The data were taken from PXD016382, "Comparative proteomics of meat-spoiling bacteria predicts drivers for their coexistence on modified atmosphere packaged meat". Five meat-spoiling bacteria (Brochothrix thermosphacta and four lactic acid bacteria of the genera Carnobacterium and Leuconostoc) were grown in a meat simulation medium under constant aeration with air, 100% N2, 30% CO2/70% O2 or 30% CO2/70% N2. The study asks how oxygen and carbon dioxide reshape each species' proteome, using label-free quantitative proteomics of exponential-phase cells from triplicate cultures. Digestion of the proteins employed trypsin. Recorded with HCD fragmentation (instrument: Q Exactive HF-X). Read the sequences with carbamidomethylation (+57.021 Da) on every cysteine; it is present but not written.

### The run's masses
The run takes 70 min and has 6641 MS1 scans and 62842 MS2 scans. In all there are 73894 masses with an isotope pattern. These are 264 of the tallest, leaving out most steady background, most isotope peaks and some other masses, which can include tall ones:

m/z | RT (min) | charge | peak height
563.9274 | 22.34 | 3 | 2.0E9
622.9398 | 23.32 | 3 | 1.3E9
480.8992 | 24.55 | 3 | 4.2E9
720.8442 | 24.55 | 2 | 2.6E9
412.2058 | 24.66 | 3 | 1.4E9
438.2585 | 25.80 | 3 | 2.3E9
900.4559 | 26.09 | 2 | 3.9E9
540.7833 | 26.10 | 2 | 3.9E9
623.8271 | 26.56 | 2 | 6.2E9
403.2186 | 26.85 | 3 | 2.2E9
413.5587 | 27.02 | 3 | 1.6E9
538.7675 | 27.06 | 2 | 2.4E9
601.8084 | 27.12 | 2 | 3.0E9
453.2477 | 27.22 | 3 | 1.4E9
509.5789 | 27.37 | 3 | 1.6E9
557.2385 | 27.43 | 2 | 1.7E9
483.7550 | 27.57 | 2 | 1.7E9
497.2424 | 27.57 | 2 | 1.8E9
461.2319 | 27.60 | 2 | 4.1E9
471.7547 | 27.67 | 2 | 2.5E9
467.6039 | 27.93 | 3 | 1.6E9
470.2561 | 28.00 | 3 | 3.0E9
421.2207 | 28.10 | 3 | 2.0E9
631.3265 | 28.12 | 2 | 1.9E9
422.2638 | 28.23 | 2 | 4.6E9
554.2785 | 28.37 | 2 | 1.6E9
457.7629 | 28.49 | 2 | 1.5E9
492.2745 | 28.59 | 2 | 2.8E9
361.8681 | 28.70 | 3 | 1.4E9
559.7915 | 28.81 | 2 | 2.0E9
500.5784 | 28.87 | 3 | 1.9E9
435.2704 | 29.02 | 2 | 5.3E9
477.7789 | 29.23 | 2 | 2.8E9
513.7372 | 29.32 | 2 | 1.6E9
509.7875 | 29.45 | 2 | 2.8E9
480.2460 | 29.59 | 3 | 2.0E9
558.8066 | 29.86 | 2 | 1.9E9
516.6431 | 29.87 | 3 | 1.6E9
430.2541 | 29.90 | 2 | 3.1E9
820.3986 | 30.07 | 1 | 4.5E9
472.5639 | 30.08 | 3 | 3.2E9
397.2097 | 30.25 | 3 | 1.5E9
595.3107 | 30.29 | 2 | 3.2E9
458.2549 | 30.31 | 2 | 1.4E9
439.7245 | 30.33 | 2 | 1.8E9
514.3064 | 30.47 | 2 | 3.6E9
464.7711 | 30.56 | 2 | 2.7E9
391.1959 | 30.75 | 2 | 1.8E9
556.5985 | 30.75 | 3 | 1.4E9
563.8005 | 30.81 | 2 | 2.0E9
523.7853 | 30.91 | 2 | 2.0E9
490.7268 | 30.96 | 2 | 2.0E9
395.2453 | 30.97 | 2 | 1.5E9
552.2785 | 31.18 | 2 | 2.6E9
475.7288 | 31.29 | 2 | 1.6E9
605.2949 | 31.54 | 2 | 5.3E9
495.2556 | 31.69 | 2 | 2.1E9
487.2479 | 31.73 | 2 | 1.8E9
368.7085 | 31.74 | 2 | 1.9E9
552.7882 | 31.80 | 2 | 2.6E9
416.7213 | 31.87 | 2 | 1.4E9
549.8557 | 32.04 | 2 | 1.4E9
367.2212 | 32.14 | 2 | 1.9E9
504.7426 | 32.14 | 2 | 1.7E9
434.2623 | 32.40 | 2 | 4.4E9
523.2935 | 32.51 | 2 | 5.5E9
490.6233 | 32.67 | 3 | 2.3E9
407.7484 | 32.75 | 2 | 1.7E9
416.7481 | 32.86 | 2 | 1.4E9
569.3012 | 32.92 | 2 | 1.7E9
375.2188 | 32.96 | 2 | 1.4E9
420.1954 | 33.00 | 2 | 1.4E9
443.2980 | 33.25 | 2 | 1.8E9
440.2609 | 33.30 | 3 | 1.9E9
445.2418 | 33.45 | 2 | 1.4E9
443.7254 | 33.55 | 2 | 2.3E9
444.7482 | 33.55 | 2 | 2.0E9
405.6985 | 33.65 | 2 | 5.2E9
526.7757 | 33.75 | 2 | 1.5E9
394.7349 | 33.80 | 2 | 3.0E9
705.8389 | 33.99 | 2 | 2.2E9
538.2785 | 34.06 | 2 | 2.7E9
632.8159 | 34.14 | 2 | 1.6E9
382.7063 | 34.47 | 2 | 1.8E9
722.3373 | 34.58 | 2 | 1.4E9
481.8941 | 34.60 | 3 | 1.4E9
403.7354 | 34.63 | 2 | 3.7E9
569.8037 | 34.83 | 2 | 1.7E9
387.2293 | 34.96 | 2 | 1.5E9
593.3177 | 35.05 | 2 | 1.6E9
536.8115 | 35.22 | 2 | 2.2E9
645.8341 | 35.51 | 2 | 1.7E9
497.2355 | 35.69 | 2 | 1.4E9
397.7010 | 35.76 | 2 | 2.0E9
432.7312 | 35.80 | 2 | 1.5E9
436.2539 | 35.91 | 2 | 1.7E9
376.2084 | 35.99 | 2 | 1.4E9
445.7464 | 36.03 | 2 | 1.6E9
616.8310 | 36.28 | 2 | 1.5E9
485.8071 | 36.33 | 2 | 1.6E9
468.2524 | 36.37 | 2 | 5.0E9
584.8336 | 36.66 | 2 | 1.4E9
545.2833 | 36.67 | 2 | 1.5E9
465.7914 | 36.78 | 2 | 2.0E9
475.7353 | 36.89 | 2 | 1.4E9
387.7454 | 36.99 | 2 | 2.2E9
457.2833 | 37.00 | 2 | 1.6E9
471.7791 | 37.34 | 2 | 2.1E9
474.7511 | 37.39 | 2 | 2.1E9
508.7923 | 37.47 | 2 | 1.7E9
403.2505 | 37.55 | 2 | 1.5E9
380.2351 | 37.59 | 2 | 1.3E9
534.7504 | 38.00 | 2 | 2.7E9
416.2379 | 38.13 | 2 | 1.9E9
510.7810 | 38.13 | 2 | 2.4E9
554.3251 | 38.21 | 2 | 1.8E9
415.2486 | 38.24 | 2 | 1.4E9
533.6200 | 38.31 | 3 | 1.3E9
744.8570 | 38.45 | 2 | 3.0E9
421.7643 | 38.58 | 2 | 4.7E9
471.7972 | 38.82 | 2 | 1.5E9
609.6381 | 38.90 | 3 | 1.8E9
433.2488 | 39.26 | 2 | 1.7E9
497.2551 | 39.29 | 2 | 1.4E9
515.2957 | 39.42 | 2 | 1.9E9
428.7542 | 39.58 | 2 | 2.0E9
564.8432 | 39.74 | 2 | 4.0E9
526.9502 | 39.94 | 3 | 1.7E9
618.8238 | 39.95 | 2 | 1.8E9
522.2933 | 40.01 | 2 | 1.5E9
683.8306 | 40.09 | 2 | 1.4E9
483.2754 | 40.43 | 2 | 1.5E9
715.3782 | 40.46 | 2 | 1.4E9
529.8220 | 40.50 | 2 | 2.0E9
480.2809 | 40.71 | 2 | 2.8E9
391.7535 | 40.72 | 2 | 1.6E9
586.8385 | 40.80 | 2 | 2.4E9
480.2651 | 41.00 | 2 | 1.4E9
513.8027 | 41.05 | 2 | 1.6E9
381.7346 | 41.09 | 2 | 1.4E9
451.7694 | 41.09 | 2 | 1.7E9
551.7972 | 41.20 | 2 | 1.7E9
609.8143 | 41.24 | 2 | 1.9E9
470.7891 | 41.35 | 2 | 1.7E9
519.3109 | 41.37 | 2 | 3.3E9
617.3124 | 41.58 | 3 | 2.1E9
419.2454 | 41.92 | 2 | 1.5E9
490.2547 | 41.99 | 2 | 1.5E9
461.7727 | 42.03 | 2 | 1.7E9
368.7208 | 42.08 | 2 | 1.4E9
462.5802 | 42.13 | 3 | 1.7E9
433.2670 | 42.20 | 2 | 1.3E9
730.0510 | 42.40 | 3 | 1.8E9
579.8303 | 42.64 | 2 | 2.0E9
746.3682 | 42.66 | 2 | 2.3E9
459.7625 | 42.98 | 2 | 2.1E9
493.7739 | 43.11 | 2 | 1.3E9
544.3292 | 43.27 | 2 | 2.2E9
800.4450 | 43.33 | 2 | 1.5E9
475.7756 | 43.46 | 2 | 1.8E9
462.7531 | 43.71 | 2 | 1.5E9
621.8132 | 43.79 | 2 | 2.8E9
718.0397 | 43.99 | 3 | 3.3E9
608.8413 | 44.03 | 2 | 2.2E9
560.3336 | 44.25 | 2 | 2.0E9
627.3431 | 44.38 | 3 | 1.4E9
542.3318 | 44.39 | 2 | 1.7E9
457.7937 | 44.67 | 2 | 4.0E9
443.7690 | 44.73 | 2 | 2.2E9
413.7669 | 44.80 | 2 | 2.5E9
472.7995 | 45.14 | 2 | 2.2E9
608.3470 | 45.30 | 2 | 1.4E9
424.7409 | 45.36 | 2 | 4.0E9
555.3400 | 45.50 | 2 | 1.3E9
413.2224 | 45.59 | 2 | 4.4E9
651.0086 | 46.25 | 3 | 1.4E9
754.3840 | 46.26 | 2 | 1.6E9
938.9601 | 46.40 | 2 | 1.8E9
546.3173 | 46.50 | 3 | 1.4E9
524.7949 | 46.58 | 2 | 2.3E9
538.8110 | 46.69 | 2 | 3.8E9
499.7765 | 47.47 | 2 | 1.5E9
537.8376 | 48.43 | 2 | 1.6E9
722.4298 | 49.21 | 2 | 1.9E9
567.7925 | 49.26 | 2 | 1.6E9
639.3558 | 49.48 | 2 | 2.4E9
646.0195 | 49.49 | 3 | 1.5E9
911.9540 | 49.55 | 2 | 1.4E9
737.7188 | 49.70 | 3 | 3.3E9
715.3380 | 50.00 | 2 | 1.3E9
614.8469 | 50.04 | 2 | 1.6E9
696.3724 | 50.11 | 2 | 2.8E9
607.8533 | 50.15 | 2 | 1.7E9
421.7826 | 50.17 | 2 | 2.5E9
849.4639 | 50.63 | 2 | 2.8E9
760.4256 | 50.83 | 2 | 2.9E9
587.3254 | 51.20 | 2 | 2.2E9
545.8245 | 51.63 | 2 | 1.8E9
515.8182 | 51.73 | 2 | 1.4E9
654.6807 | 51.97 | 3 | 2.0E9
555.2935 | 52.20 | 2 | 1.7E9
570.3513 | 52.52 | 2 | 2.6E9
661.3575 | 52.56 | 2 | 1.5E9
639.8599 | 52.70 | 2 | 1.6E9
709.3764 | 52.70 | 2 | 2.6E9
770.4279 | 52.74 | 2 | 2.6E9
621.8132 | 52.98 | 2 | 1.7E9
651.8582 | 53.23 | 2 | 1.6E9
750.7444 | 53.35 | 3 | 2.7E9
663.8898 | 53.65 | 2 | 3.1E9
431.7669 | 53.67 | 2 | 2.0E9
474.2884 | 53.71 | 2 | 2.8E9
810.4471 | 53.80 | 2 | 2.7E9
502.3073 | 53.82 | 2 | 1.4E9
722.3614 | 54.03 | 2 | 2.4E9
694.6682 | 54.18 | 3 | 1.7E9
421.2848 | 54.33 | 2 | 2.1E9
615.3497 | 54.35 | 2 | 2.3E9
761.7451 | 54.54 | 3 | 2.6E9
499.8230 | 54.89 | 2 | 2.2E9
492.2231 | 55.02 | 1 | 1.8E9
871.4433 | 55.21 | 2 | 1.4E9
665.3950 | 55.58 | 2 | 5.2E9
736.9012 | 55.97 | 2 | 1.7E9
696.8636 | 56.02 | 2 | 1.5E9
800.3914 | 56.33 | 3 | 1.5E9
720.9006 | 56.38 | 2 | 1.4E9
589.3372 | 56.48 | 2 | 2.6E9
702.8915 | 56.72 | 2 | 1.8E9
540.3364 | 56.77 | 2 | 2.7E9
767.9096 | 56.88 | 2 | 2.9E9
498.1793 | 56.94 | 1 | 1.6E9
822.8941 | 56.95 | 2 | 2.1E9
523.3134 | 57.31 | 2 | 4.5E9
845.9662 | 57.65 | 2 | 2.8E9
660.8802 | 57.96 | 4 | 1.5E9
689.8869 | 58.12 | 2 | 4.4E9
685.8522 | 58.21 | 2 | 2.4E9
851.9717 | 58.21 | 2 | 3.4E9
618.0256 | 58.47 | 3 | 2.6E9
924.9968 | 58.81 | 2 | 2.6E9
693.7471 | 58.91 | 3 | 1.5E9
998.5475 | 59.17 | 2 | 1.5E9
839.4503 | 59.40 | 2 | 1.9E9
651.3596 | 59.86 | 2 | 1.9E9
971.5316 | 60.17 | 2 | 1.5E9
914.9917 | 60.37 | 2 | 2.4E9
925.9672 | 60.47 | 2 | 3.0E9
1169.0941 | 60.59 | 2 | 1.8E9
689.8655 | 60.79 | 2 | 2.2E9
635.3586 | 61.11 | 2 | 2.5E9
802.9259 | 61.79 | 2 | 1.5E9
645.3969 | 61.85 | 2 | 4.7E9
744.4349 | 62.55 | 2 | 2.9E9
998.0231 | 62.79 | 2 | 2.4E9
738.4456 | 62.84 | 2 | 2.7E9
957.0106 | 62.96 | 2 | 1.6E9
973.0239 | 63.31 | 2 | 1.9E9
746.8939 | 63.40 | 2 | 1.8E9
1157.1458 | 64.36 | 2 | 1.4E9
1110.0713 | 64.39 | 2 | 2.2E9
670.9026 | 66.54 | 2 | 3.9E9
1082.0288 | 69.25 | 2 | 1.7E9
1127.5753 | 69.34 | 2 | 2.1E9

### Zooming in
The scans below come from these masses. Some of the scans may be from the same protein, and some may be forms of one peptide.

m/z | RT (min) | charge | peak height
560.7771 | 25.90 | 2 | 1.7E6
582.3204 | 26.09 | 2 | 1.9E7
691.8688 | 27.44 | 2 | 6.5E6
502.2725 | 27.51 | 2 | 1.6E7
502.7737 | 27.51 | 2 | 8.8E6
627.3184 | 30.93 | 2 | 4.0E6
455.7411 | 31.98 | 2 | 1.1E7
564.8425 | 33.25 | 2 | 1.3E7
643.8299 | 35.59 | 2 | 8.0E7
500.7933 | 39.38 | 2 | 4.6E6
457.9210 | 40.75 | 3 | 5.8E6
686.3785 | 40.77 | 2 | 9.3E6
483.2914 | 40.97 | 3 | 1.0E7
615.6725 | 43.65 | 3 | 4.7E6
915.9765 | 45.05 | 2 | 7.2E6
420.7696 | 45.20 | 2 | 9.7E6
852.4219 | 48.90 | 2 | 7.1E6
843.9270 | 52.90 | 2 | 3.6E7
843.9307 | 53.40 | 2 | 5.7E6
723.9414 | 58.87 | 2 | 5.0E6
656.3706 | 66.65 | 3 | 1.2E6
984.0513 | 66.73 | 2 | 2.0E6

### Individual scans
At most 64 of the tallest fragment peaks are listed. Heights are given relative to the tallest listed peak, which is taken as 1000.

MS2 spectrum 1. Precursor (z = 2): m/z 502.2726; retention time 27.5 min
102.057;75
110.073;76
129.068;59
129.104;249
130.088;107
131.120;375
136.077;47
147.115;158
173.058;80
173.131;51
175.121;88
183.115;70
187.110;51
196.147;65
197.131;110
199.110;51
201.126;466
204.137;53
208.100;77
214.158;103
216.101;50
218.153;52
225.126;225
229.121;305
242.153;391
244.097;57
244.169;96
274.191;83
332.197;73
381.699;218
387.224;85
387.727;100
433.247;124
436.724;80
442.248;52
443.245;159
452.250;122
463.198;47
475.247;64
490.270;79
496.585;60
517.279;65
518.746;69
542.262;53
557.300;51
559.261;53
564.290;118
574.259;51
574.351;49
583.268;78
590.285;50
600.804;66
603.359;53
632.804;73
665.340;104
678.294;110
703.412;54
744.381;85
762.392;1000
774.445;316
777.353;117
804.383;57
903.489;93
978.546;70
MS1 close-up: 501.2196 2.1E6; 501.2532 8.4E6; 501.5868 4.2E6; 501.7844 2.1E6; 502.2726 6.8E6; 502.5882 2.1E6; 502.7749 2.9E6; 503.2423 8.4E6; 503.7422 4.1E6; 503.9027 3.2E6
Annotation: 129.104 y1-H2O; 130.088 y1-NH3; 147.115 y1; 187.110 y2-NH3; 204.137 y2; 214.158 a2; 225.126 b2-NH3; 242.153 b2; 332.197 y3; 381.699 y7++; 433.247 y4; 436.724 y8-H2O++; 559.261 PTMTQ internal; 564.290 y5; 665.340 y6; 744.381 y7-H2O; 762.392 y7
Proposed peptide: IQPTMTQGK
How sure: high
Source protein: Ribonuclease HIII (rnhC, A0AAW9K1T3)

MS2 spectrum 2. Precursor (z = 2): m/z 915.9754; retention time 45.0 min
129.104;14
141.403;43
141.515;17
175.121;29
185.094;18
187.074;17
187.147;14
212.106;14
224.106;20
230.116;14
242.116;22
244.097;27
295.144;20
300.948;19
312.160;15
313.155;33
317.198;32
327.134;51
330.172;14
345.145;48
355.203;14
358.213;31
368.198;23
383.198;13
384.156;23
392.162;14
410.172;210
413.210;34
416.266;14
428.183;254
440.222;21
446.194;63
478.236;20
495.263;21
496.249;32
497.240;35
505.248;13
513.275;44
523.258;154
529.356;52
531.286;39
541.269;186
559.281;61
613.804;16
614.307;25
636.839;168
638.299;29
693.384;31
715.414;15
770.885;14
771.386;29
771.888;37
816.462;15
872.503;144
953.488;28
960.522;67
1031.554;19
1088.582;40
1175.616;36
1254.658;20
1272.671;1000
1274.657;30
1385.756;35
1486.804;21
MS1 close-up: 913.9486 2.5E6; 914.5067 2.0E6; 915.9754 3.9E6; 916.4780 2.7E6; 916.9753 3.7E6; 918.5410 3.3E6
Annotation: 175.121 y1; 185.094 PS internal; 187.074 b2; 212.106 AGT-H2O internal; 224.106 PSG-H2O internal; 230.116 AGT internal; 242.116 PSG internal; 244.097 b3; 313.155 PSGA internal; 317.198 y3; 327.134 b4-H2O; 345.145 b4; 355.203 IPSG internal; 416.266 y4; 428.183 b5-H2O; 446.194 b5; 529.356 y5; 531.286 a6; 541.269 b6-H2O; 559.281 b6; 636.839 y14++; 693.384 y15++; 715.414 y7; 816.462 y8; 960.522 y10; 1031.554 y11; 1088.582 y12; 1175.616 y13; 1254.658 y14-H2O; 1272.671 y14; 1385.756 y15; 1486.804 y16
Proposed peptide: DAGTTIPSGAGSTADLVAAR
How sure: high
Source protein: Ribonuclease HIII (rnhC, A0AAW9K1T3)

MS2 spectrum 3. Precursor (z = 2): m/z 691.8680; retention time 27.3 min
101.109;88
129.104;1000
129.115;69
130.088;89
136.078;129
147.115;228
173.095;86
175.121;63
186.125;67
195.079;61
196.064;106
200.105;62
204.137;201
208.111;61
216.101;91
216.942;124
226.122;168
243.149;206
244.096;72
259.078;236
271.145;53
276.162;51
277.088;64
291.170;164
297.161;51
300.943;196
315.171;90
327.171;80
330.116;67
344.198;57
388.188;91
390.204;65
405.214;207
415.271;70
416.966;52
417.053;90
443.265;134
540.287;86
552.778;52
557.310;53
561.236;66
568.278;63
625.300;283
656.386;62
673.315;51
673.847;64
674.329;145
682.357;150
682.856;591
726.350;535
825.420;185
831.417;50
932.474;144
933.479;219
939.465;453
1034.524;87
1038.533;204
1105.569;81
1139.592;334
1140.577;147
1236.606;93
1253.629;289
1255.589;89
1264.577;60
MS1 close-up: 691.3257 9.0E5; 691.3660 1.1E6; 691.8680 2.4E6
Annotation: 101.109 a1; 129.104 y1-H2O; 130.088 y1-NH3; 136.078 immonium Y; 147.115 y1; 186.125 y2-H2O; 204.137 y2; 216.101 NT internal; 226.122 b2-NH3; 243.149 b2; 291.170 y3; 297.161 NTV-H2O internal; 315.171 NTV internal; 327.171 b3-NH3; 344.198 b3; 388.188 y4-NH3; 405.214 y4; 415.271 a4; 443.265 b4; 540.287 b5-NH3; 557.310 b5; 568.278 y5; 625.300 y6; 656.386 b6; 682.357 parent-H2O++; 682.856 parent-NH3++; 726.350 y7; 825.420 y8; 939.465 y9; 1038.533 y10; 1139.592 y11; 1236.606 y12-NH3; 1253.629 y12
Proposed peptide: KNTVNVTGYNSGK via the M+1 peak
How sure: high
Source protein: Ribonuclease HIII (rnhC, A0AAW9K1T3)

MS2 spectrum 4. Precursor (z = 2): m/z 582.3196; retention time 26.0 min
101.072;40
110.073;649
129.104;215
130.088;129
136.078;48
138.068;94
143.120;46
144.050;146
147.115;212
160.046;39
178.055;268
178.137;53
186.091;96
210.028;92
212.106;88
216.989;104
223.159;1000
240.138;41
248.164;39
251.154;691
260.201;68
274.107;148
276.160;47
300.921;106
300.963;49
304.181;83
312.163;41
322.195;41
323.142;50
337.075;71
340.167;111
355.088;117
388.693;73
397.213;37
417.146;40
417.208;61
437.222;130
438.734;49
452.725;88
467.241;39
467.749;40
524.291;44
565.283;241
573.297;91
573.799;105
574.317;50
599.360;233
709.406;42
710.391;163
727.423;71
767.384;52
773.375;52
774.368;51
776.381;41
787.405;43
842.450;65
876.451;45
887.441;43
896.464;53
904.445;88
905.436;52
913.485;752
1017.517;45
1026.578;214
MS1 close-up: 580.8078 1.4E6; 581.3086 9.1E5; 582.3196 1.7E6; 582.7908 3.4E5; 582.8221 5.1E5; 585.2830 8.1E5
Annotation: 101.072 immonium Q; 110.073 immonium H; 129.104 y1-H2O; 130.088 y1-NH3; 147.115 y1; 212.106 PN internal; 223.159 a2; 251.154 b2; 260.201 y2; 304.181 b3-H2O; 322.195 b3; 340.167 QPN internal; 388.693 b7++; 437.222 b4; 452.725 b8++; 565.283 b5; 599.360 y5; 710.391 y6-NH3; 727.423 y6; 776.381 b7; 842.450 y7; 876.451 a8; 896.464 y8-NH3; 904.445 b8; 913.485 y8; 1026.578 y9
Proposed peptide: HIADQPNQIK
How sure: high
Source protein: Ribonuclease HIII (rnhC, A0AAW9K1T3)

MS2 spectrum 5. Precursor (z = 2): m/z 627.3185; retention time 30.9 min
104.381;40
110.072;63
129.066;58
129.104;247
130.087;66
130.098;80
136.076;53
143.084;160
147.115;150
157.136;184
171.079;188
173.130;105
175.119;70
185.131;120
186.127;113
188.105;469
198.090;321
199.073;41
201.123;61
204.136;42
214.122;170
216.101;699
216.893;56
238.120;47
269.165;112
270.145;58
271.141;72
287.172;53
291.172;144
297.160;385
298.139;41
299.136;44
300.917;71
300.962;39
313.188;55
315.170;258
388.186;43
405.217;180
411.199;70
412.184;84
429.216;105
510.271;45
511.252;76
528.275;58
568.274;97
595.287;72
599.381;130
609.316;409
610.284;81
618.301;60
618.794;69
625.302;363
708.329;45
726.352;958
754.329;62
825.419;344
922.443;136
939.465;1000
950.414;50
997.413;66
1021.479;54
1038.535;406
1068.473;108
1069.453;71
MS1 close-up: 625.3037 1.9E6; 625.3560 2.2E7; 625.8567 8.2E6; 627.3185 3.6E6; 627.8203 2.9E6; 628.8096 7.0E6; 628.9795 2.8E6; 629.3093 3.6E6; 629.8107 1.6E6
Annotation: 129.104 y1-H2O; 130.087 y1-NH3; 136.076 immonium Y; 147.115 y1; 186.127 y2-H2O; 188.105 a2; 198.090 b2-H2O; 199.073 b2-NH3; 204.136 y2; 214.122 VN internal; 216.101 b2; 287.172 a3; 291.172 y3; 297.160 b3-H2O; 298.139 b3-NH3; 315.170 b3; 388.186 y4-NH3; 405.217 y4; 411.199 b4-H2O; 412.184 b4-NH3; 429.216 b4; 510.271 b5-H2O; 511.252 b5-NH3; 568.274 y5; 625.302 y6; 726.352 y7; 825.419 y8; 922.443 y9-NH3; 939.465 y9; 1038.535 y10
Proposed peptide: NTVNVTGYNSGK
How sure: high
Source protein: Ribonuclease HIII (rnhC, A0AAW9K1T3)

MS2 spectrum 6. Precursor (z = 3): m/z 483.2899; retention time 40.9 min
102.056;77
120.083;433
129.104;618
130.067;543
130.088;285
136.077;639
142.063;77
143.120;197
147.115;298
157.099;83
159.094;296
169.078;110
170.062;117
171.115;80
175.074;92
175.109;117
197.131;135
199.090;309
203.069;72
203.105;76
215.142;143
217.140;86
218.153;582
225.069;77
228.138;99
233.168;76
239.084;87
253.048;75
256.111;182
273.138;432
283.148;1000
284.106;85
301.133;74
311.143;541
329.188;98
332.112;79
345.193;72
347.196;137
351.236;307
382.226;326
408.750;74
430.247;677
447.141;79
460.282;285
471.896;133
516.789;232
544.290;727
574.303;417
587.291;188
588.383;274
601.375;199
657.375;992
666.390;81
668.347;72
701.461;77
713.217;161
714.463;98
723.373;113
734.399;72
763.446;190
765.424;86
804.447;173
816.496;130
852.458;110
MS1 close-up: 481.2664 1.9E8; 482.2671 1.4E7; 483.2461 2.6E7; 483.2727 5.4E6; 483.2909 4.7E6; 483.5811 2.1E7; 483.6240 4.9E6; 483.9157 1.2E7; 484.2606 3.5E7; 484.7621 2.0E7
Annotation: 129.104 y1-H2O; 130.088 y1-NH3; 143.120 a2; 147.115 y1; 171.115 b2; 218.153 y2; 601.375 y6; 714.463 y7; 734.399 b7
Proposed peptide: AVLHNQALGNVLAK
How sure: medium
Source protein: Ribonuclease HIII (rnhC, A0AAW9K1T3), if the peptide is right
Likely also present: YFINPTGR [z=2] - 311.143 b2; 430.247 y4; 544.290 y5; 657.375 y6; 804.447 y7

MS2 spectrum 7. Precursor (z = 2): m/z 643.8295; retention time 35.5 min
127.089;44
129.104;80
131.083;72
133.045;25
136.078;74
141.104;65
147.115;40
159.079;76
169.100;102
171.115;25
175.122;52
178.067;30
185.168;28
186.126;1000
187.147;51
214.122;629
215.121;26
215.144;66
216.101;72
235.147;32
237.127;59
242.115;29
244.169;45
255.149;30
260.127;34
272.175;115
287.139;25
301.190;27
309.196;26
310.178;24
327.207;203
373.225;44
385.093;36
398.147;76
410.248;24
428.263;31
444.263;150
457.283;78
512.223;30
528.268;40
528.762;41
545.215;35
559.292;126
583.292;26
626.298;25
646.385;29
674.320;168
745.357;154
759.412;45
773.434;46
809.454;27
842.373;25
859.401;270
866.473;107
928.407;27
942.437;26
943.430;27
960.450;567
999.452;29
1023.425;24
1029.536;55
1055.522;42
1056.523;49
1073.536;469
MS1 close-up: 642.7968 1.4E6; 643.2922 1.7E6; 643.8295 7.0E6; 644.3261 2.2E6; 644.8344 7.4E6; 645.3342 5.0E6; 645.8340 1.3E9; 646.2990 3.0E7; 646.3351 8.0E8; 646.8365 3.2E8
Annotation: 175.122 y1; 186.126 a2; 187.147 LT-CO internal; 214.122 b2; 215.144 LT internal; 216.101 TN internal; 255.149 y2-NH3; 272.175 y2; 287.139 TNA internal; 309.196 b3-H2O; 310.178 b3-NH3; 327.207 b3; 373.225 y3; 410.248 b4-H2O; 444.263 y4; 528.268 y10-H2O++; 528.762 y10-NH3++; 559.292 y5; 674.320 y6; 745.357 y7; 842.373 y8-NH3; 859.401 y8; 942.437 y9-H2O; 943.430 y9-NH3; 960.450 y9; 1055.522 y10-H2O; 1056.523 y10-H2O M+1; 1073.536 y10
Proposed peptide: NVLTNADDATPR
How sure: high
Source protein: ABC transporter permease (RAK27_09335, A0AAW9JQB1)

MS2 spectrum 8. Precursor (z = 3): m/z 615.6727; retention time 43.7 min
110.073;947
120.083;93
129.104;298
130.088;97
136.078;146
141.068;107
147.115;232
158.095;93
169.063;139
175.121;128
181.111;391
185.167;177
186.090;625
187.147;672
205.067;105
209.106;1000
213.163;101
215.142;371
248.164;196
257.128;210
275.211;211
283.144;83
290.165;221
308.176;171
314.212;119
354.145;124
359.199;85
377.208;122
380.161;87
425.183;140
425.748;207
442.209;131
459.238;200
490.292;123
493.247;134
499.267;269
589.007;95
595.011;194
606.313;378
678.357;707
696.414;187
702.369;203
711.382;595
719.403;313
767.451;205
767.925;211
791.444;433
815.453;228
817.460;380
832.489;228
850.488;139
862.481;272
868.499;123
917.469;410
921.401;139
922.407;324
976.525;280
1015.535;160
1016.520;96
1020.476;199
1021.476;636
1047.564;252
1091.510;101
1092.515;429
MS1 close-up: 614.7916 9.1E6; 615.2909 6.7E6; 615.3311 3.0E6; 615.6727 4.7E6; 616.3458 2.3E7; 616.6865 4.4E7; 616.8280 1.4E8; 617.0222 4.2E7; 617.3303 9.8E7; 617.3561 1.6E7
Annotation: 129.104 y1-H2O; 130.088 y1-NH3; 136.078 immonium Y; 147.115 y1; 248.164 y2; 459.238 y8++; 490.292 y4; 678.357 b12++; 702.369 b6; 815.453 b7; 917.469 y8
Proposed peptide: KYQPGQLLPSENELTK
How sure: fairly high
Source protein: Trehalose operon repressor (treR, A0AAW9JT22)
Likely also present: RPVITEATM[Oxidation]LITDDKK [z=3] - 275.211 y2; 606.313 y5; 696.414 b6; 719.403 y6; 767.451 b7; 832.489 y7; 868.499 b8; 1015.535 b9

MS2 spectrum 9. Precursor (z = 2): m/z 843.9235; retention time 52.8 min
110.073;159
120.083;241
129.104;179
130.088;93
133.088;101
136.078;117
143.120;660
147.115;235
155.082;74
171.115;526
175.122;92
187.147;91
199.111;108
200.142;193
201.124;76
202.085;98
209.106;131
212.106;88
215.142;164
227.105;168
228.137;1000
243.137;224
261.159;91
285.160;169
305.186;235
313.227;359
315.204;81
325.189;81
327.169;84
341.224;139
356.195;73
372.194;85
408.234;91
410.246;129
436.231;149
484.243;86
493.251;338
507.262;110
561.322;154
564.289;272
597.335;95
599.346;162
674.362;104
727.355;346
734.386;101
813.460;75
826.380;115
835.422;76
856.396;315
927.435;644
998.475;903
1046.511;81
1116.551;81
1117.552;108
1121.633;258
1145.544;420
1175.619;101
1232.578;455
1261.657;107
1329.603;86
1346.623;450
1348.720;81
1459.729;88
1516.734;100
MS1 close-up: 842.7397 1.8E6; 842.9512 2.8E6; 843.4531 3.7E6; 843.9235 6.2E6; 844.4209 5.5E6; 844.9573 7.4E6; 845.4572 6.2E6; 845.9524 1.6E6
Annotation: 120.083 immonium F; 129.104 y1-H2O; 130.088 y1-NH3; 136.078 immonium Y; 143.120 a2; 147.115 y1; 171.115 b2; 200.142 a3; 201.124 y2-NH3; 202.085 NS internal; 228.137 b3; 285.160 GLN internal; 305.186 y3; 313.227 a4; 341.224 b4; 372.194 GLNS internal; 436.231 y4; 493.251 y5; 564.289 y6; 727.355 y7; 856.396 y8; 927.435 y9; 998.475 y10; 1145.544 y11; 1232.578 y12; 1329.603 y13-NH3; 1346.623 y13; 1516.734 y15
Proposed peptide: AVGLNSFAAEYAGMSAK
How sure: high
Source protein: ABC transporter permease (RAK27_09335, A0AAW9JQB1)

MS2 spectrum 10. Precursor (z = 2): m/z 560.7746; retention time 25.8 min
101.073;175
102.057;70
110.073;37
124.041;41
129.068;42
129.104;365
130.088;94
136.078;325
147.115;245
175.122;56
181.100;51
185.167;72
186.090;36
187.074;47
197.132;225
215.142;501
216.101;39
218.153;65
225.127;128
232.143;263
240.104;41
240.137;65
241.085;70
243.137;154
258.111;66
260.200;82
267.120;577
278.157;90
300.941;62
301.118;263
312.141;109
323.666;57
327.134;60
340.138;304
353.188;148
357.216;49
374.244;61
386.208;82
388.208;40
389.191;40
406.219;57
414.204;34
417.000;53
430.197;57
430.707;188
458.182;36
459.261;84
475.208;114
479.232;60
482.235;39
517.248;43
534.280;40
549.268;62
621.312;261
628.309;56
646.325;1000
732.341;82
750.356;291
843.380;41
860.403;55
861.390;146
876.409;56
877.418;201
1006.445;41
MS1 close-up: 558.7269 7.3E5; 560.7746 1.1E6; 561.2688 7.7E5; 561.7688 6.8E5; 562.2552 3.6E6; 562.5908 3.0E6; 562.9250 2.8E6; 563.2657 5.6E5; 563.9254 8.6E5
Annotation: 101.073 immonium Q; 102.057 a1; 129.104 y1-H2O; 130.088 y1-NH3; 147.115 y1; 215.142 a2; 225.127 b2-H2O; 243.137 b2; 278.157 y2; 353.188 b3-H2O; 388.208 y3-H2O; 389.191 y3-NH3; 406.219 y3; 430.707 y7-H2O++; 482.235 b4-H2O; 517.248 y4-NH3; 534.280 y4; 621.312 y5; 732.341 y6-H2O; 750.356 y6; 860.403 y7-H2O; 861.390 y7-NH3
Proposed peptide: ELQESQQMK
How sure: high
Source protein: Trehalose operon repressor (treR, A0AAW9JT22)

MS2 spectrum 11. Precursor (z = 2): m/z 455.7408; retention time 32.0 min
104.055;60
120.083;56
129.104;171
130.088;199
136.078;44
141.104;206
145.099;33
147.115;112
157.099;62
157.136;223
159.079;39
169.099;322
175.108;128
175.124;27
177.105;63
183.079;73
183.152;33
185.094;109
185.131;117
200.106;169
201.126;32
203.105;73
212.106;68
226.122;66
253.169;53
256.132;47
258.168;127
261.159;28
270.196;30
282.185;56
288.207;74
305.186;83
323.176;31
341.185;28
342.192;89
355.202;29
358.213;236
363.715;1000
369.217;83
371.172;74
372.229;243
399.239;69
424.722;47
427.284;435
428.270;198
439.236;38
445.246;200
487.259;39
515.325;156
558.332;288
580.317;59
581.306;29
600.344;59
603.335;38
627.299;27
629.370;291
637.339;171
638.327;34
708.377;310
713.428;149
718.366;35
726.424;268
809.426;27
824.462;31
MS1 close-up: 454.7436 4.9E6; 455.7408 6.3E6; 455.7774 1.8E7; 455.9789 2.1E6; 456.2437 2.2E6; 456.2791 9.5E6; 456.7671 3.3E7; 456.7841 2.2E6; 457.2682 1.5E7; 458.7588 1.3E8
Annotation: 136.078 immonium Y; 175.108 a2; 175.124 y1; 185.094 b2-H2O; 203.105 b2; 256.132 b3-H2O; 270.196 y2-H2O; 288.207 y2; 399.239 y3-H2O; 580.317 y4; 637.339 y5; 708.377 y6; 809.426 y7
Proposed peptide: TTAGYELR
How sure: fairly high
Source protein: ABC transporter permease (RAK27_09335, A0AAW9JQB1)
Likely also present: LAPAISPNK [z=2] - 147.115 y1; 185.131 b2; 261.159 y2; 282.185 b3; 358.213 y3; 445.246 y4; 558.332 y5; 629.370 y6; 726.424 y7

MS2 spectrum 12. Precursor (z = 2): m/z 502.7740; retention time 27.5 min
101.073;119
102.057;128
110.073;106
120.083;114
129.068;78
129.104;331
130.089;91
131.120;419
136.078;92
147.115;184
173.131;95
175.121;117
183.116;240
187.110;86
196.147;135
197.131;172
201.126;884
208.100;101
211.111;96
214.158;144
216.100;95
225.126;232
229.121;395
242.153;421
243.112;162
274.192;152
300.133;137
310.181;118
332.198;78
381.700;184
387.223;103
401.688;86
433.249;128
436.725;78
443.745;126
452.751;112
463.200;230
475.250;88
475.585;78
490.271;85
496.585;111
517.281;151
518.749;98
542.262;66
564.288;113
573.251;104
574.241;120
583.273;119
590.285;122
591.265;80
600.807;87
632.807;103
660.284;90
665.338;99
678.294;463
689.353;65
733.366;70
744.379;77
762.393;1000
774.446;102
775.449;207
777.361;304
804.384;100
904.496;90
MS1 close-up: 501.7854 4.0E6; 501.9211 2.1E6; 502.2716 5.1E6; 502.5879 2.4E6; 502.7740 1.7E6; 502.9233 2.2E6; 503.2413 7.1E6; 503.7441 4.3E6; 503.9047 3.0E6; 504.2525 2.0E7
Annotation: 101.073 immonium Q; 129.104 y1-H2O; 130.089 y1-NH3; 147.115 y1; 187.110 y2-NH3; 214.158 a2; 225.126 b2-NH3; 242.153 b2; 332.198 y3; 381.700 y7++; 433.249 y4; 436.725 y8-H2O++; 564.288 y5; 665.338 y6; 744.379 y7-H2O; 762.393 y7
Proposed peptide: IQPTMTQGK via the M+1 peak
How sure: high
Source protein: Ribonuclease HIII (rnhC, A0AAW9K1T3)

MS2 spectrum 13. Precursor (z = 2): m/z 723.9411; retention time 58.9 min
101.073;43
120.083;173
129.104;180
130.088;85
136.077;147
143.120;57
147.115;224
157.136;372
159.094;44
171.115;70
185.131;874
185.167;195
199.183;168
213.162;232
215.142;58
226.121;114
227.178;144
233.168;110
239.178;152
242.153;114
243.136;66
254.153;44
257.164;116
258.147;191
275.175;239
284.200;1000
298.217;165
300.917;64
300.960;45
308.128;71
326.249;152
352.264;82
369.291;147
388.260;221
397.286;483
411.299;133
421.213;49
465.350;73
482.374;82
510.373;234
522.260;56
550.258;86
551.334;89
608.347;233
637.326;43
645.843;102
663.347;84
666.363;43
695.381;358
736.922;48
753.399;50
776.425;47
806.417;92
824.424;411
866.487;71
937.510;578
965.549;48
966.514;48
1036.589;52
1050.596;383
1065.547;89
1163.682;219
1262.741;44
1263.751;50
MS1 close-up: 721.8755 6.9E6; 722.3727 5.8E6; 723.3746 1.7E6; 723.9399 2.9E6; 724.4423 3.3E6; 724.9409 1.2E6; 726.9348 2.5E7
Annotation: 101.073 immonium Q; 129.104 y1-H2O; 130.088 y1-NH3; 136.077 immonium Y; 147.115 y1; 157.136 a2; 185.131 b2; 185.167 LV-CO internal; 199.183 LL-CO internal; 213.162 LV internal; 215.142 LE-CO internal; 227.178 LL internal; 242.153 IQ internal; 243.136 LE internal; 257.164 y2-H2O; 258.147 y2-NH3; 275.175 y2; 284.200 b3; 308.128 SGY internal; 326.249 LVL internal; 369.291 a4; 388.260 y3; 397.286 b4; 421.213 SGYI internal; 482.374 a5; 510.373 b5; 608.347 y5; 695.381 y6; 806.417 y7-H2O; 824.424 y7; 937.510 y8; 1050.596 y9; 1163.682 y10; 1262.741 y11; 1263.751 y11 M+1
Proposed peptide: ALVLLLESGYIQK
How sure: high
Source protein: Trehalose operon repressor (treR, A0AAW9JT22)

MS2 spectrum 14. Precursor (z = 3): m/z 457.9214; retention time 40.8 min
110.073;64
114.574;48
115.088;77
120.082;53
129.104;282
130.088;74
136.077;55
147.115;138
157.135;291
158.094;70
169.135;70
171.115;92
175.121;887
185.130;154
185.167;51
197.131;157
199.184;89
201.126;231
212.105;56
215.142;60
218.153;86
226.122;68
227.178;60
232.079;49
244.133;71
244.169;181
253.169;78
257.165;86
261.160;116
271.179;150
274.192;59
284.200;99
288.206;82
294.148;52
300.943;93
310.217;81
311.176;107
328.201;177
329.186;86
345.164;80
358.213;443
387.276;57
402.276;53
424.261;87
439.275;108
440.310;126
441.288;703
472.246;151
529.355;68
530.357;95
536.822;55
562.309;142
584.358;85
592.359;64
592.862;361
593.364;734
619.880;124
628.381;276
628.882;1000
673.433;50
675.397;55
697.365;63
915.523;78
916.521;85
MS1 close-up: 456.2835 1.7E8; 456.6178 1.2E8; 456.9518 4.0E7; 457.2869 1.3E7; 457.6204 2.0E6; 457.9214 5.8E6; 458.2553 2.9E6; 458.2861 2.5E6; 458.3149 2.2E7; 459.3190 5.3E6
Annotation: 129.104 y1-H2O; 130.088 y1-NH3; 147.115 y1; 201.126 a2; 218.153 y2; 402.276 y4; 472.246 b4; 562.309 y5; 675.397 y6; 697.365 b6
Proposed peptide: DLKDPQICAIAK
How sure: fairly high
Source protein: Ribonuclease HIII (rnhC, A0AAW9K1T3)

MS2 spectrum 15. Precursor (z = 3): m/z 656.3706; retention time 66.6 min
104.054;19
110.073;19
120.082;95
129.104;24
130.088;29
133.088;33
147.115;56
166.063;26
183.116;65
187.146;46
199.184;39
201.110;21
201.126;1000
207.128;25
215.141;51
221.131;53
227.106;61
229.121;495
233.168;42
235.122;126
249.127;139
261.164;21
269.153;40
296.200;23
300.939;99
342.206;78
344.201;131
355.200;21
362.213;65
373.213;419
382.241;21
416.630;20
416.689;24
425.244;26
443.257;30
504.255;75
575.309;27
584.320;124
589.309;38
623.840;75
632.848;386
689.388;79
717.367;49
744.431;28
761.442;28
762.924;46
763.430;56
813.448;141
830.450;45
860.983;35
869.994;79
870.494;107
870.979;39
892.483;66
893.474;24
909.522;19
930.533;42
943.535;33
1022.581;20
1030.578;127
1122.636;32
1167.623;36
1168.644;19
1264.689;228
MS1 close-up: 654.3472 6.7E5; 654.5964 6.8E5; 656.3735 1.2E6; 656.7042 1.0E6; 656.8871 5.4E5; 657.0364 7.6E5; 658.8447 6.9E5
Annotation: 104.054 immonium M; 110.073 immonium H; 120.082 immonium F; 129.104 y1-H2O; 130.088 y1-NH3; 147.115 y1; 187.146 LT-CO internal; 201.126 a2; 207.128 PH-CO internal; 215.141 LT internal; 221.131 TF-CO internal; 227.106 PE internal; 229.121 b2; 233.168 FL-CO internal; 235.122 PH internal; 249.127 TF internal; 261.164 FL internal; 342.206 b3; 344.201 LTF-H2O internal; 355.200 y3-H2O; 362.213 LTF internal; 373.213 y3; 425.244 b4-H2O; 443.257 b4; 504.255 y4; 575.309 y10-H2O++; 584.320 y10++; 623.840 y11-H2O++; 632.848 y11++; 689.388 y12++; 717.367 y6; 762.924 y13++; 763.430 y13++ M+1; 813.448 y14++; 830.450 y7; 860.983 y15-H2O++; 869.994 y15++; 870.494 y15++ M+1; 943.535 y8; 1030.578 y9; 1167.623 y10; 1264.689 y11
Proposed peptide: DLLTFLPHSLLNVMPEK
How sure: high
Source protein: Ribonuclease HIII (rnhC, A0AAW9K1T3)

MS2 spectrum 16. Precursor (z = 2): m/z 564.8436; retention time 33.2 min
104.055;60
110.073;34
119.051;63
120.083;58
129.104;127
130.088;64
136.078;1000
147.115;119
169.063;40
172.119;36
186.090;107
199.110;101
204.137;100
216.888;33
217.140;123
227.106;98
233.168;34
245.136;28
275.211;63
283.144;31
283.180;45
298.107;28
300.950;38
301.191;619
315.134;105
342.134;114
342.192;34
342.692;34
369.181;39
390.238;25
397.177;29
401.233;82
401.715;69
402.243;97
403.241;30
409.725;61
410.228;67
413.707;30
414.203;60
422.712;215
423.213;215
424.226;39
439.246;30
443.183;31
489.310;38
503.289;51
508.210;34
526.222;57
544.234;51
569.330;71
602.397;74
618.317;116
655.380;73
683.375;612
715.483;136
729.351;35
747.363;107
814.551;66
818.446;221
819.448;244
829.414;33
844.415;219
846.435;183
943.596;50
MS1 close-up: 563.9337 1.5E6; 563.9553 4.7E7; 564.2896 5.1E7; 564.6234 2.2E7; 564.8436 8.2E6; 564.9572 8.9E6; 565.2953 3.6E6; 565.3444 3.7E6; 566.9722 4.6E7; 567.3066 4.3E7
Annotation: 129.104 y1-H2O; 130.088 y1-NH3; 147.115 y1; 169.063 b2-NH3; 186.090 b2; 275.211 y2; 298.107 b3-NH3; 315.134 b3; 390.238 y3; 397.177 b4-NH3; 414.203 b4; 489.310 y4; 602.397 y5; 715.483 y6; 814.551 y7; 943.596 y8
Proposed peptide: ANEVILVDKK
How sure: fairly high
Source protein: Ribonuclease HIII (rnhC, A0AAW9K1T3)
Likely also present: MIRPANYPEDTTPGK [z=3] - 204.137 y2; 245.136 b2; 301.191 y3; 402.243 y4; 503.289 y5; 569.330 b5; 618.317 y6; 683.375 b6; 747.363 y7; 844.415 y8; 846.435 b7

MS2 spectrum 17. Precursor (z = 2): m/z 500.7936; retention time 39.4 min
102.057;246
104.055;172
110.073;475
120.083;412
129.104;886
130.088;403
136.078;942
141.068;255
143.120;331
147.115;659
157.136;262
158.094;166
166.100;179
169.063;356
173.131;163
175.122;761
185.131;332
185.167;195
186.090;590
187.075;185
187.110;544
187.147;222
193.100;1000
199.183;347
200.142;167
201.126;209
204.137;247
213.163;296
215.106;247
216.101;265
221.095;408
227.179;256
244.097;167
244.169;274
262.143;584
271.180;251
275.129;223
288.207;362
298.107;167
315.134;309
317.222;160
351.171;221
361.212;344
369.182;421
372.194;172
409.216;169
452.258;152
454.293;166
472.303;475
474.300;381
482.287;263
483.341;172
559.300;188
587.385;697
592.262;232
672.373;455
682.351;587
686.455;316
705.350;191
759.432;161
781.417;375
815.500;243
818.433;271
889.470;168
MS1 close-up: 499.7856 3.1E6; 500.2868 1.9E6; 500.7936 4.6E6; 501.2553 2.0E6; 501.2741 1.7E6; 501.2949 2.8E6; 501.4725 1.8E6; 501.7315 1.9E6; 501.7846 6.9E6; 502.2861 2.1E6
Compared with scan 16, the neutral mass is about 128.10 Da lighter. Recurring here: that scan's b2, b3 and y1. Shifted by that mass: that scan's y3 to 262.143 (y2 here), y4 to 361.212 (y3 here), y5 to 474.300 (y4 here), y6 to 587.385 (y5 here), y7 to 686.455 (y6 here).
Annotation: 102.057 immonium E; 129.104 y1-H2O; 130.088 y1-NH3; 147.115 y1; 158.094 a2; 169.063 b2-NH3; 186.090 b2; 262.143 y2; 298.107 b3-NH3; 315.134 b3; 361.212 y3; 474.300 y4; 587.385 y5; 686.455 y6; 815.500 y7
Proposed peptide: ANEVILVDK
How sure: high
Source protein: Ribonuclease HIII (rnhC, A0AAW9K1T3)

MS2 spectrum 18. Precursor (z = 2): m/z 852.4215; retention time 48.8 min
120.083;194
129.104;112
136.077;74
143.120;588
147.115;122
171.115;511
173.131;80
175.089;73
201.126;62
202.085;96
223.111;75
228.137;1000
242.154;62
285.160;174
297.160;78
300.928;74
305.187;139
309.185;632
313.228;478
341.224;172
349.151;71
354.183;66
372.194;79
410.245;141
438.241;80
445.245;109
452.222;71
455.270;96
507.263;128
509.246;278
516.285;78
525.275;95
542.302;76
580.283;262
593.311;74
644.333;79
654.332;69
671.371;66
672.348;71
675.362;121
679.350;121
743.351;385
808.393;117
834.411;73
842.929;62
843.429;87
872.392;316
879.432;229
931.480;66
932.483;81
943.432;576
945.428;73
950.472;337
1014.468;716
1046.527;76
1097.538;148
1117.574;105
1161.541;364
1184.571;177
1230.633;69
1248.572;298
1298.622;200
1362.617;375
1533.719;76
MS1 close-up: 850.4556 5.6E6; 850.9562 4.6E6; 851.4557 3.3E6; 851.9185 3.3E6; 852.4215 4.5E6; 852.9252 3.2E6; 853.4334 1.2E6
Annotation: 120.083 immonium F; 129.104 y1-H2O; 136.077 immonium Y; 143.120 a2; 147.115 y1; 171.115 b2; 201.126 y2-NH3; 202.085 NS internal; 228.137 b3; 285.160 GLN internal; 305.187 y3; 313.228 a4; 341.224 b4; 372.194 GLNS internal; 438.241 b5-NH3; 445.245 y5-CH4SO; 452.222 y4; 455.270 b5; 509.246 y5; 516.285 y6-CH4SO; 525.275 b6-NH3; 542.302 b6; 580.283 y6; 672.348 b7-NH3; 679.350 y7-CH4SO; 743.351 y7; 808.393 y8-CH4SO; 872.392 y8; 879.432 y9-CH4SO; 943.432 y9; 950.472 y10-CH4SO; 1014.468 y10; 1097.538 y11-CH4SO; 1161.541 y11; 1184.571 y12-CH4SO; 1248.572 y12; 1298.622 y13-CH4SO; 1362.617 y13
Proposed peptide: AVGLNSFAAEYAGM[Oxidation]SAK via the M+1 peak
How sure: high
Source protein: ABC transporter permease (RAK27_09335, A0AAW9JQB1)

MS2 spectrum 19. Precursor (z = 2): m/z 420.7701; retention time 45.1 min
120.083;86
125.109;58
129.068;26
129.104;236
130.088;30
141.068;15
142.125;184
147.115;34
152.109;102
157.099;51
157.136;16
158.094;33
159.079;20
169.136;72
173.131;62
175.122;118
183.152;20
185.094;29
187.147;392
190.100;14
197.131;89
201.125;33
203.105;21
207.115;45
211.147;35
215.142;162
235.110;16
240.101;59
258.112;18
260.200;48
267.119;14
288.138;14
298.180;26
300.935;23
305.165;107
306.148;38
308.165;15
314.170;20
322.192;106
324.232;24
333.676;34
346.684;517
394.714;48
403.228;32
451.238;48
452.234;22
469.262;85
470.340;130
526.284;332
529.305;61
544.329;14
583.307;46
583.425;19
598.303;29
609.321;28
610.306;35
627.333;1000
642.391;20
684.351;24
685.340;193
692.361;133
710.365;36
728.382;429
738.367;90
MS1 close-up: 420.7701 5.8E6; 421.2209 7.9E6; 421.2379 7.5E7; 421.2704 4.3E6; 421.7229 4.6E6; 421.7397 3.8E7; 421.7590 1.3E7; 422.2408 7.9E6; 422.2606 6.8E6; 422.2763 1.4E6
Annotation: 129.104 y1-H2O; 130.088 y1-NH3; 147.115 y1; 240.101 b2-H2O; 258.112 b2; 260.200 y2; 470.340 y4; 583.425 y5
Proposed peptide: EQIPLLK
How sure: fairly high
Source protein: Ribonuclease HIII (rnhC, A0AAW9K1T3)
Likely also present: LTTGFFR [z=2] - 175.122 y1; 215.142 b2; 322.192 y2; 469.262 y3; 526.284 y4; 627.333 y5; 728.382 y6

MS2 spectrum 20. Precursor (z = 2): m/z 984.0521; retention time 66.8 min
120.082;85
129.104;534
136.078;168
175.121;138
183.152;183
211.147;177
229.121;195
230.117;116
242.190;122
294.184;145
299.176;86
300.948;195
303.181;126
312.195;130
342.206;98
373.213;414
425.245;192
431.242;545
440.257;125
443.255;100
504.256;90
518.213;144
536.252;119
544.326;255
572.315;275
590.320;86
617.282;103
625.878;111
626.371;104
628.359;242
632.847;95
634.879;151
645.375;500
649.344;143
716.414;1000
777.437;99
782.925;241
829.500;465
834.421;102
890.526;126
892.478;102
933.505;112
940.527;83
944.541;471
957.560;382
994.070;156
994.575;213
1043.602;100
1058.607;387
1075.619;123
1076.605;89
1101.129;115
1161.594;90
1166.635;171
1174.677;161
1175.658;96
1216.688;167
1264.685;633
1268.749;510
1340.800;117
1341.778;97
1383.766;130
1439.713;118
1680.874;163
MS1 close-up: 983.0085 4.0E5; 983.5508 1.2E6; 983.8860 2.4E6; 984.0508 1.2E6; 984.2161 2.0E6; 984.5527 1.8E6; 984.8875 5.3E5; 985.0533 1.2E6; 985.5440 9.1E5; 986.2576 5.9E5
Same neutral mass as scan 15, at another charge and at about the same time. The peaks in common include that scan's b2, b3, b4, y3, y4, y11 and y11++.
Annotation: 120.082 immonium F; 129.104 y1-H2O; 229.121 b2; 342.206 b3; 373.213 y3; 425.245 b4-H2O; 443.255 b4; 504.256 y4; 572.315 b5-H2O; 590.320 b5; 632.847 y11++; 1264.685 y11
Proposed peptide: DLLTFLPHSLLNVMPEK
How sure: fairly high
Source protein: Ribonuclease HIII (rnhC, A0AAW9K1T3)

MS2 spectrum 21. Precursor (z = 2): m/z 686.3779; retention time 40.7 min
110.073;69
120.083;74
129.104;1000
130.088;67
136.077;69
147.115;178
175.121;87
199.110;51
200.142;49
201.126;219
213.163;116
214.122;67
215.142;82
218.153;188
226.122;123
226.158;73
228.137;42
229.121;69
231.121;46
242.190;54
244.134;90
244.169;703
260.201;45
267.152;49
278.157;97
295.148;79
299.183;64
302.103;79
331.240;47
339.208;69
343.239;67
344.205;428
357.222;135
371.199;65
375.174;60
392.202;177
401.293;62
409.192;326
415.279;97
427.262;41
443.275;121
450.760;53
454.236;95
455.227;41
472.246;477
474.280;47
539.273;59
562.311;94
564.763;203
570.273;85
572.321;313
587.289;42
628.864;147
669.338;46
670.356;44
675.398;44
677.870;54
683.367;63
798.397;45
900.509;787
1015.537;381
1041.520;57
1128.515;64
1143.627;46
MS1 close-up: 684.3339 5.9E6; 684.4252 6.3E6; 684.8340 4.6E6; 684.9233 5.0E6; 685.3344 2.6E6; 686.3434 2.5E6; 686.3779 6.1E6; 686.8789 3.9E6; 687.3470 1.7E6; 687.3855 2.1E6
Same neutral mass as scan 14, in a different charge state and at about the same time. The peaks in common include scan 14's b4, y1, y2, y5 and y6.
Annotation: 129.104 y1-H2O; 130.088 y1-NH3; 147.115 y1; 200.142 y2-H2O; 201.126 a2; 218.153 y2; 229.121 b2; 331.240 y3; 339.208 b3-H2O; 357.222 b3; 450.760 y8++; 454.236 b4-H2O; 472.246 b4; 562.311 y5; 572.321 y10++; 628.864 y11++; 675.398 y6; 677.870 parent-NH3++; 683.367 PQICAI internal; 900.509 y8; 1015.537 y9; 1041.520 b9; 1143.627 y10
Proposed peptide: DLKDPQICAIAK
How sure: high
Source protein: Ribonuclease HIII (rnhC, A0AAW9K1T3)

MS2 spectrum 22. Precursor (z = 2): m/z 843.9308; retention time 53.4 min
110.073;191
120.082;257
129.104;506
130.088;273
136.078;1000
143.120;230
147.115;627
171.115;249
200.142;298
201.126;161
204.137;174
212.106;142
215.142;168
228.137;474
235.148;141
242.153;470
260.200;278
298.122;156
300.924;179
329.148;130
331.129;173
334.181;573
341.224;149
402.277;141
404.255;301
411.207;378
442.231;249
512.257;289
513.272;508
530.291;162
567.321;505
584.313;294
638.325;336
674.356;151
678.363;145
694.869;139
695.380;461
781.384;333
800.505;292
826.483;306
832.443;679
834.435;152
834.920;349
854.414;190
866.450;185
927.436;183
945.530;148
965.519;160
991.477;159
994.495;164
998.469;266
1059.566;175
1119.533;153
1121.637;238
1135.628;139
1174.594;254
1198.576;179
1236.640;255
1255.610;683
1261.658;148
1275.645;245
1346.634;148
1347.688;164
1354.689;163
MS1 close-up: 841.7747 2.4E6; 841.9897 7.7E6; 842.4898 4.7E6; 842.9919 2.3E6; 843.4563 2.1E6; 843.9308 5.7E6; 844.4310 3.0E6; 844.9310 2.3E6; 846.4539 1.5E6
Same precursor as scan 9. The peaks in common include that scan's b2, b3, b4, y1, y9, y10 and y13.
Annotation: 120.082 immonium F; 129.104 y1-H2O; 130.088 y1-NH3; 136.078 immonium Y; 143.120 a2; 147.115 y1; 171.115 b2; 200.142 a3; 201.126 y2-NH3; 228.137 b3; 341.224 b4; 834.920 parent-H2O++; 927.436 y9; 998.469 y10; 1346.634 y13
Proposed peptide: AVGLNSFAAEYAGMSAK
How sure: fairly high
Source protein: ABC transporter permease (RAK27_09335, A0AAW9JQB1)

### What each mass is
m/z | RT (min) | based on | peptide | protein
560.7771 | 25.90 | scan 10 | ELQESQQMK | treR
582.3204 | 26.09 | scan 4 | HIADQPNQIK | rnhC
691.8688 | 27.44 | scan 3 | KNTVNVTGYNSGK via the M+1 peak | rnhC
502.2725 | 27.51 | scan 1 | IQPTMTQGK | rnhC
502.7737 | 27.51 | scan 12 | IQPTMTQGK via the M+1 peak | rnhC
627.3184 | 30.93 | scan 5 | NTVNVTGYNSGK | rnhC
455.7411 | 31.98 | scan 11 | TTAGYELR | ABC transporter permease (A0AAW9JQB1)
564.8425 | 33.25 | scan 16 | ANEVILVDKK | rnhC
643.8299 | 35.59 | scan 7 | NVLTNADDATPR | ABC transporter permease (A0AAW9JQB1)
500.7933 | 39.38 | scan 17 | ANEVILVDK | rnhC
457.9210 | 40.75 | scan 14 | DLKDPQICAIAK | rnhC
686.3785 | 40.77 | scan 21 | DLKDPQICAIAK | rnhC
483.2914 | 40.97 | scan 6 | AVLHNQALGNVLAK (uncertain) | rnhC, if the peptide is right
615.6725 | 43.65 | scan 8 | KYQPGQLLPSENELTK | treR
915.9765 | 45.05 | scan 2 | DAGTTIPSGAGSTADLVAAR | rnhC
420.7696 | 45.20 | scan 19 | EQIPLLK | rnhC
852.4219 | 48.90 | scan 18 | AVGLNSFAAEYAGM[Oxidation]SAK via the M+1 peak | ABC transporter permease (A0AAW9JQB1)
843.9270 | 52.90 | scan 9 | AVGLNSFAAEYAGMSAK | ABC transporter permease (A0AAW9JQB1)
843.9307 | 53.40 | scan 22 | AVGLNSFAAEYAGMSAK | ABC transporter permease (A0AAW9JQB1)
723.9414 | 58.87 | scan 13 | ALVLLLESGYIQK | treR
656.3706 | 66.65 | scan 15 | DLLTFLPHSLLNVMPEK | rnhC
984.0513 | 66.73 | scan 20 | DLLTFLPHSLLNVMPEK | rnhC

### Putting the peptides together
- Scans 1, 2, 3, 4, 5, 12, 14, 15, 16, 17, 19, 20 and 21: 10 peptides of Ribonuclease HIII (rnhC, A0AAW9K1T3). These scans cover residues 2-11, 38-50, 125-131, 140-168, 172-180, 219-228 and 265-284 of its 317 residues. Scan 6 may belong here too.
- Scans 7, 9, 11, 18 and 22: 3 peptides of ABC transporter permease (RAK27_09335, A0AAW9JQB1). These scans cover residues 161-172 and 214-238 of its 364 residues.
- Scans 8, 10 and 13: 3 peptides of Trehalose operon repressor (treR, A0AAW9JT22). These scans cover residues 19-34, 46-58 and 84-92 of its 238 residues.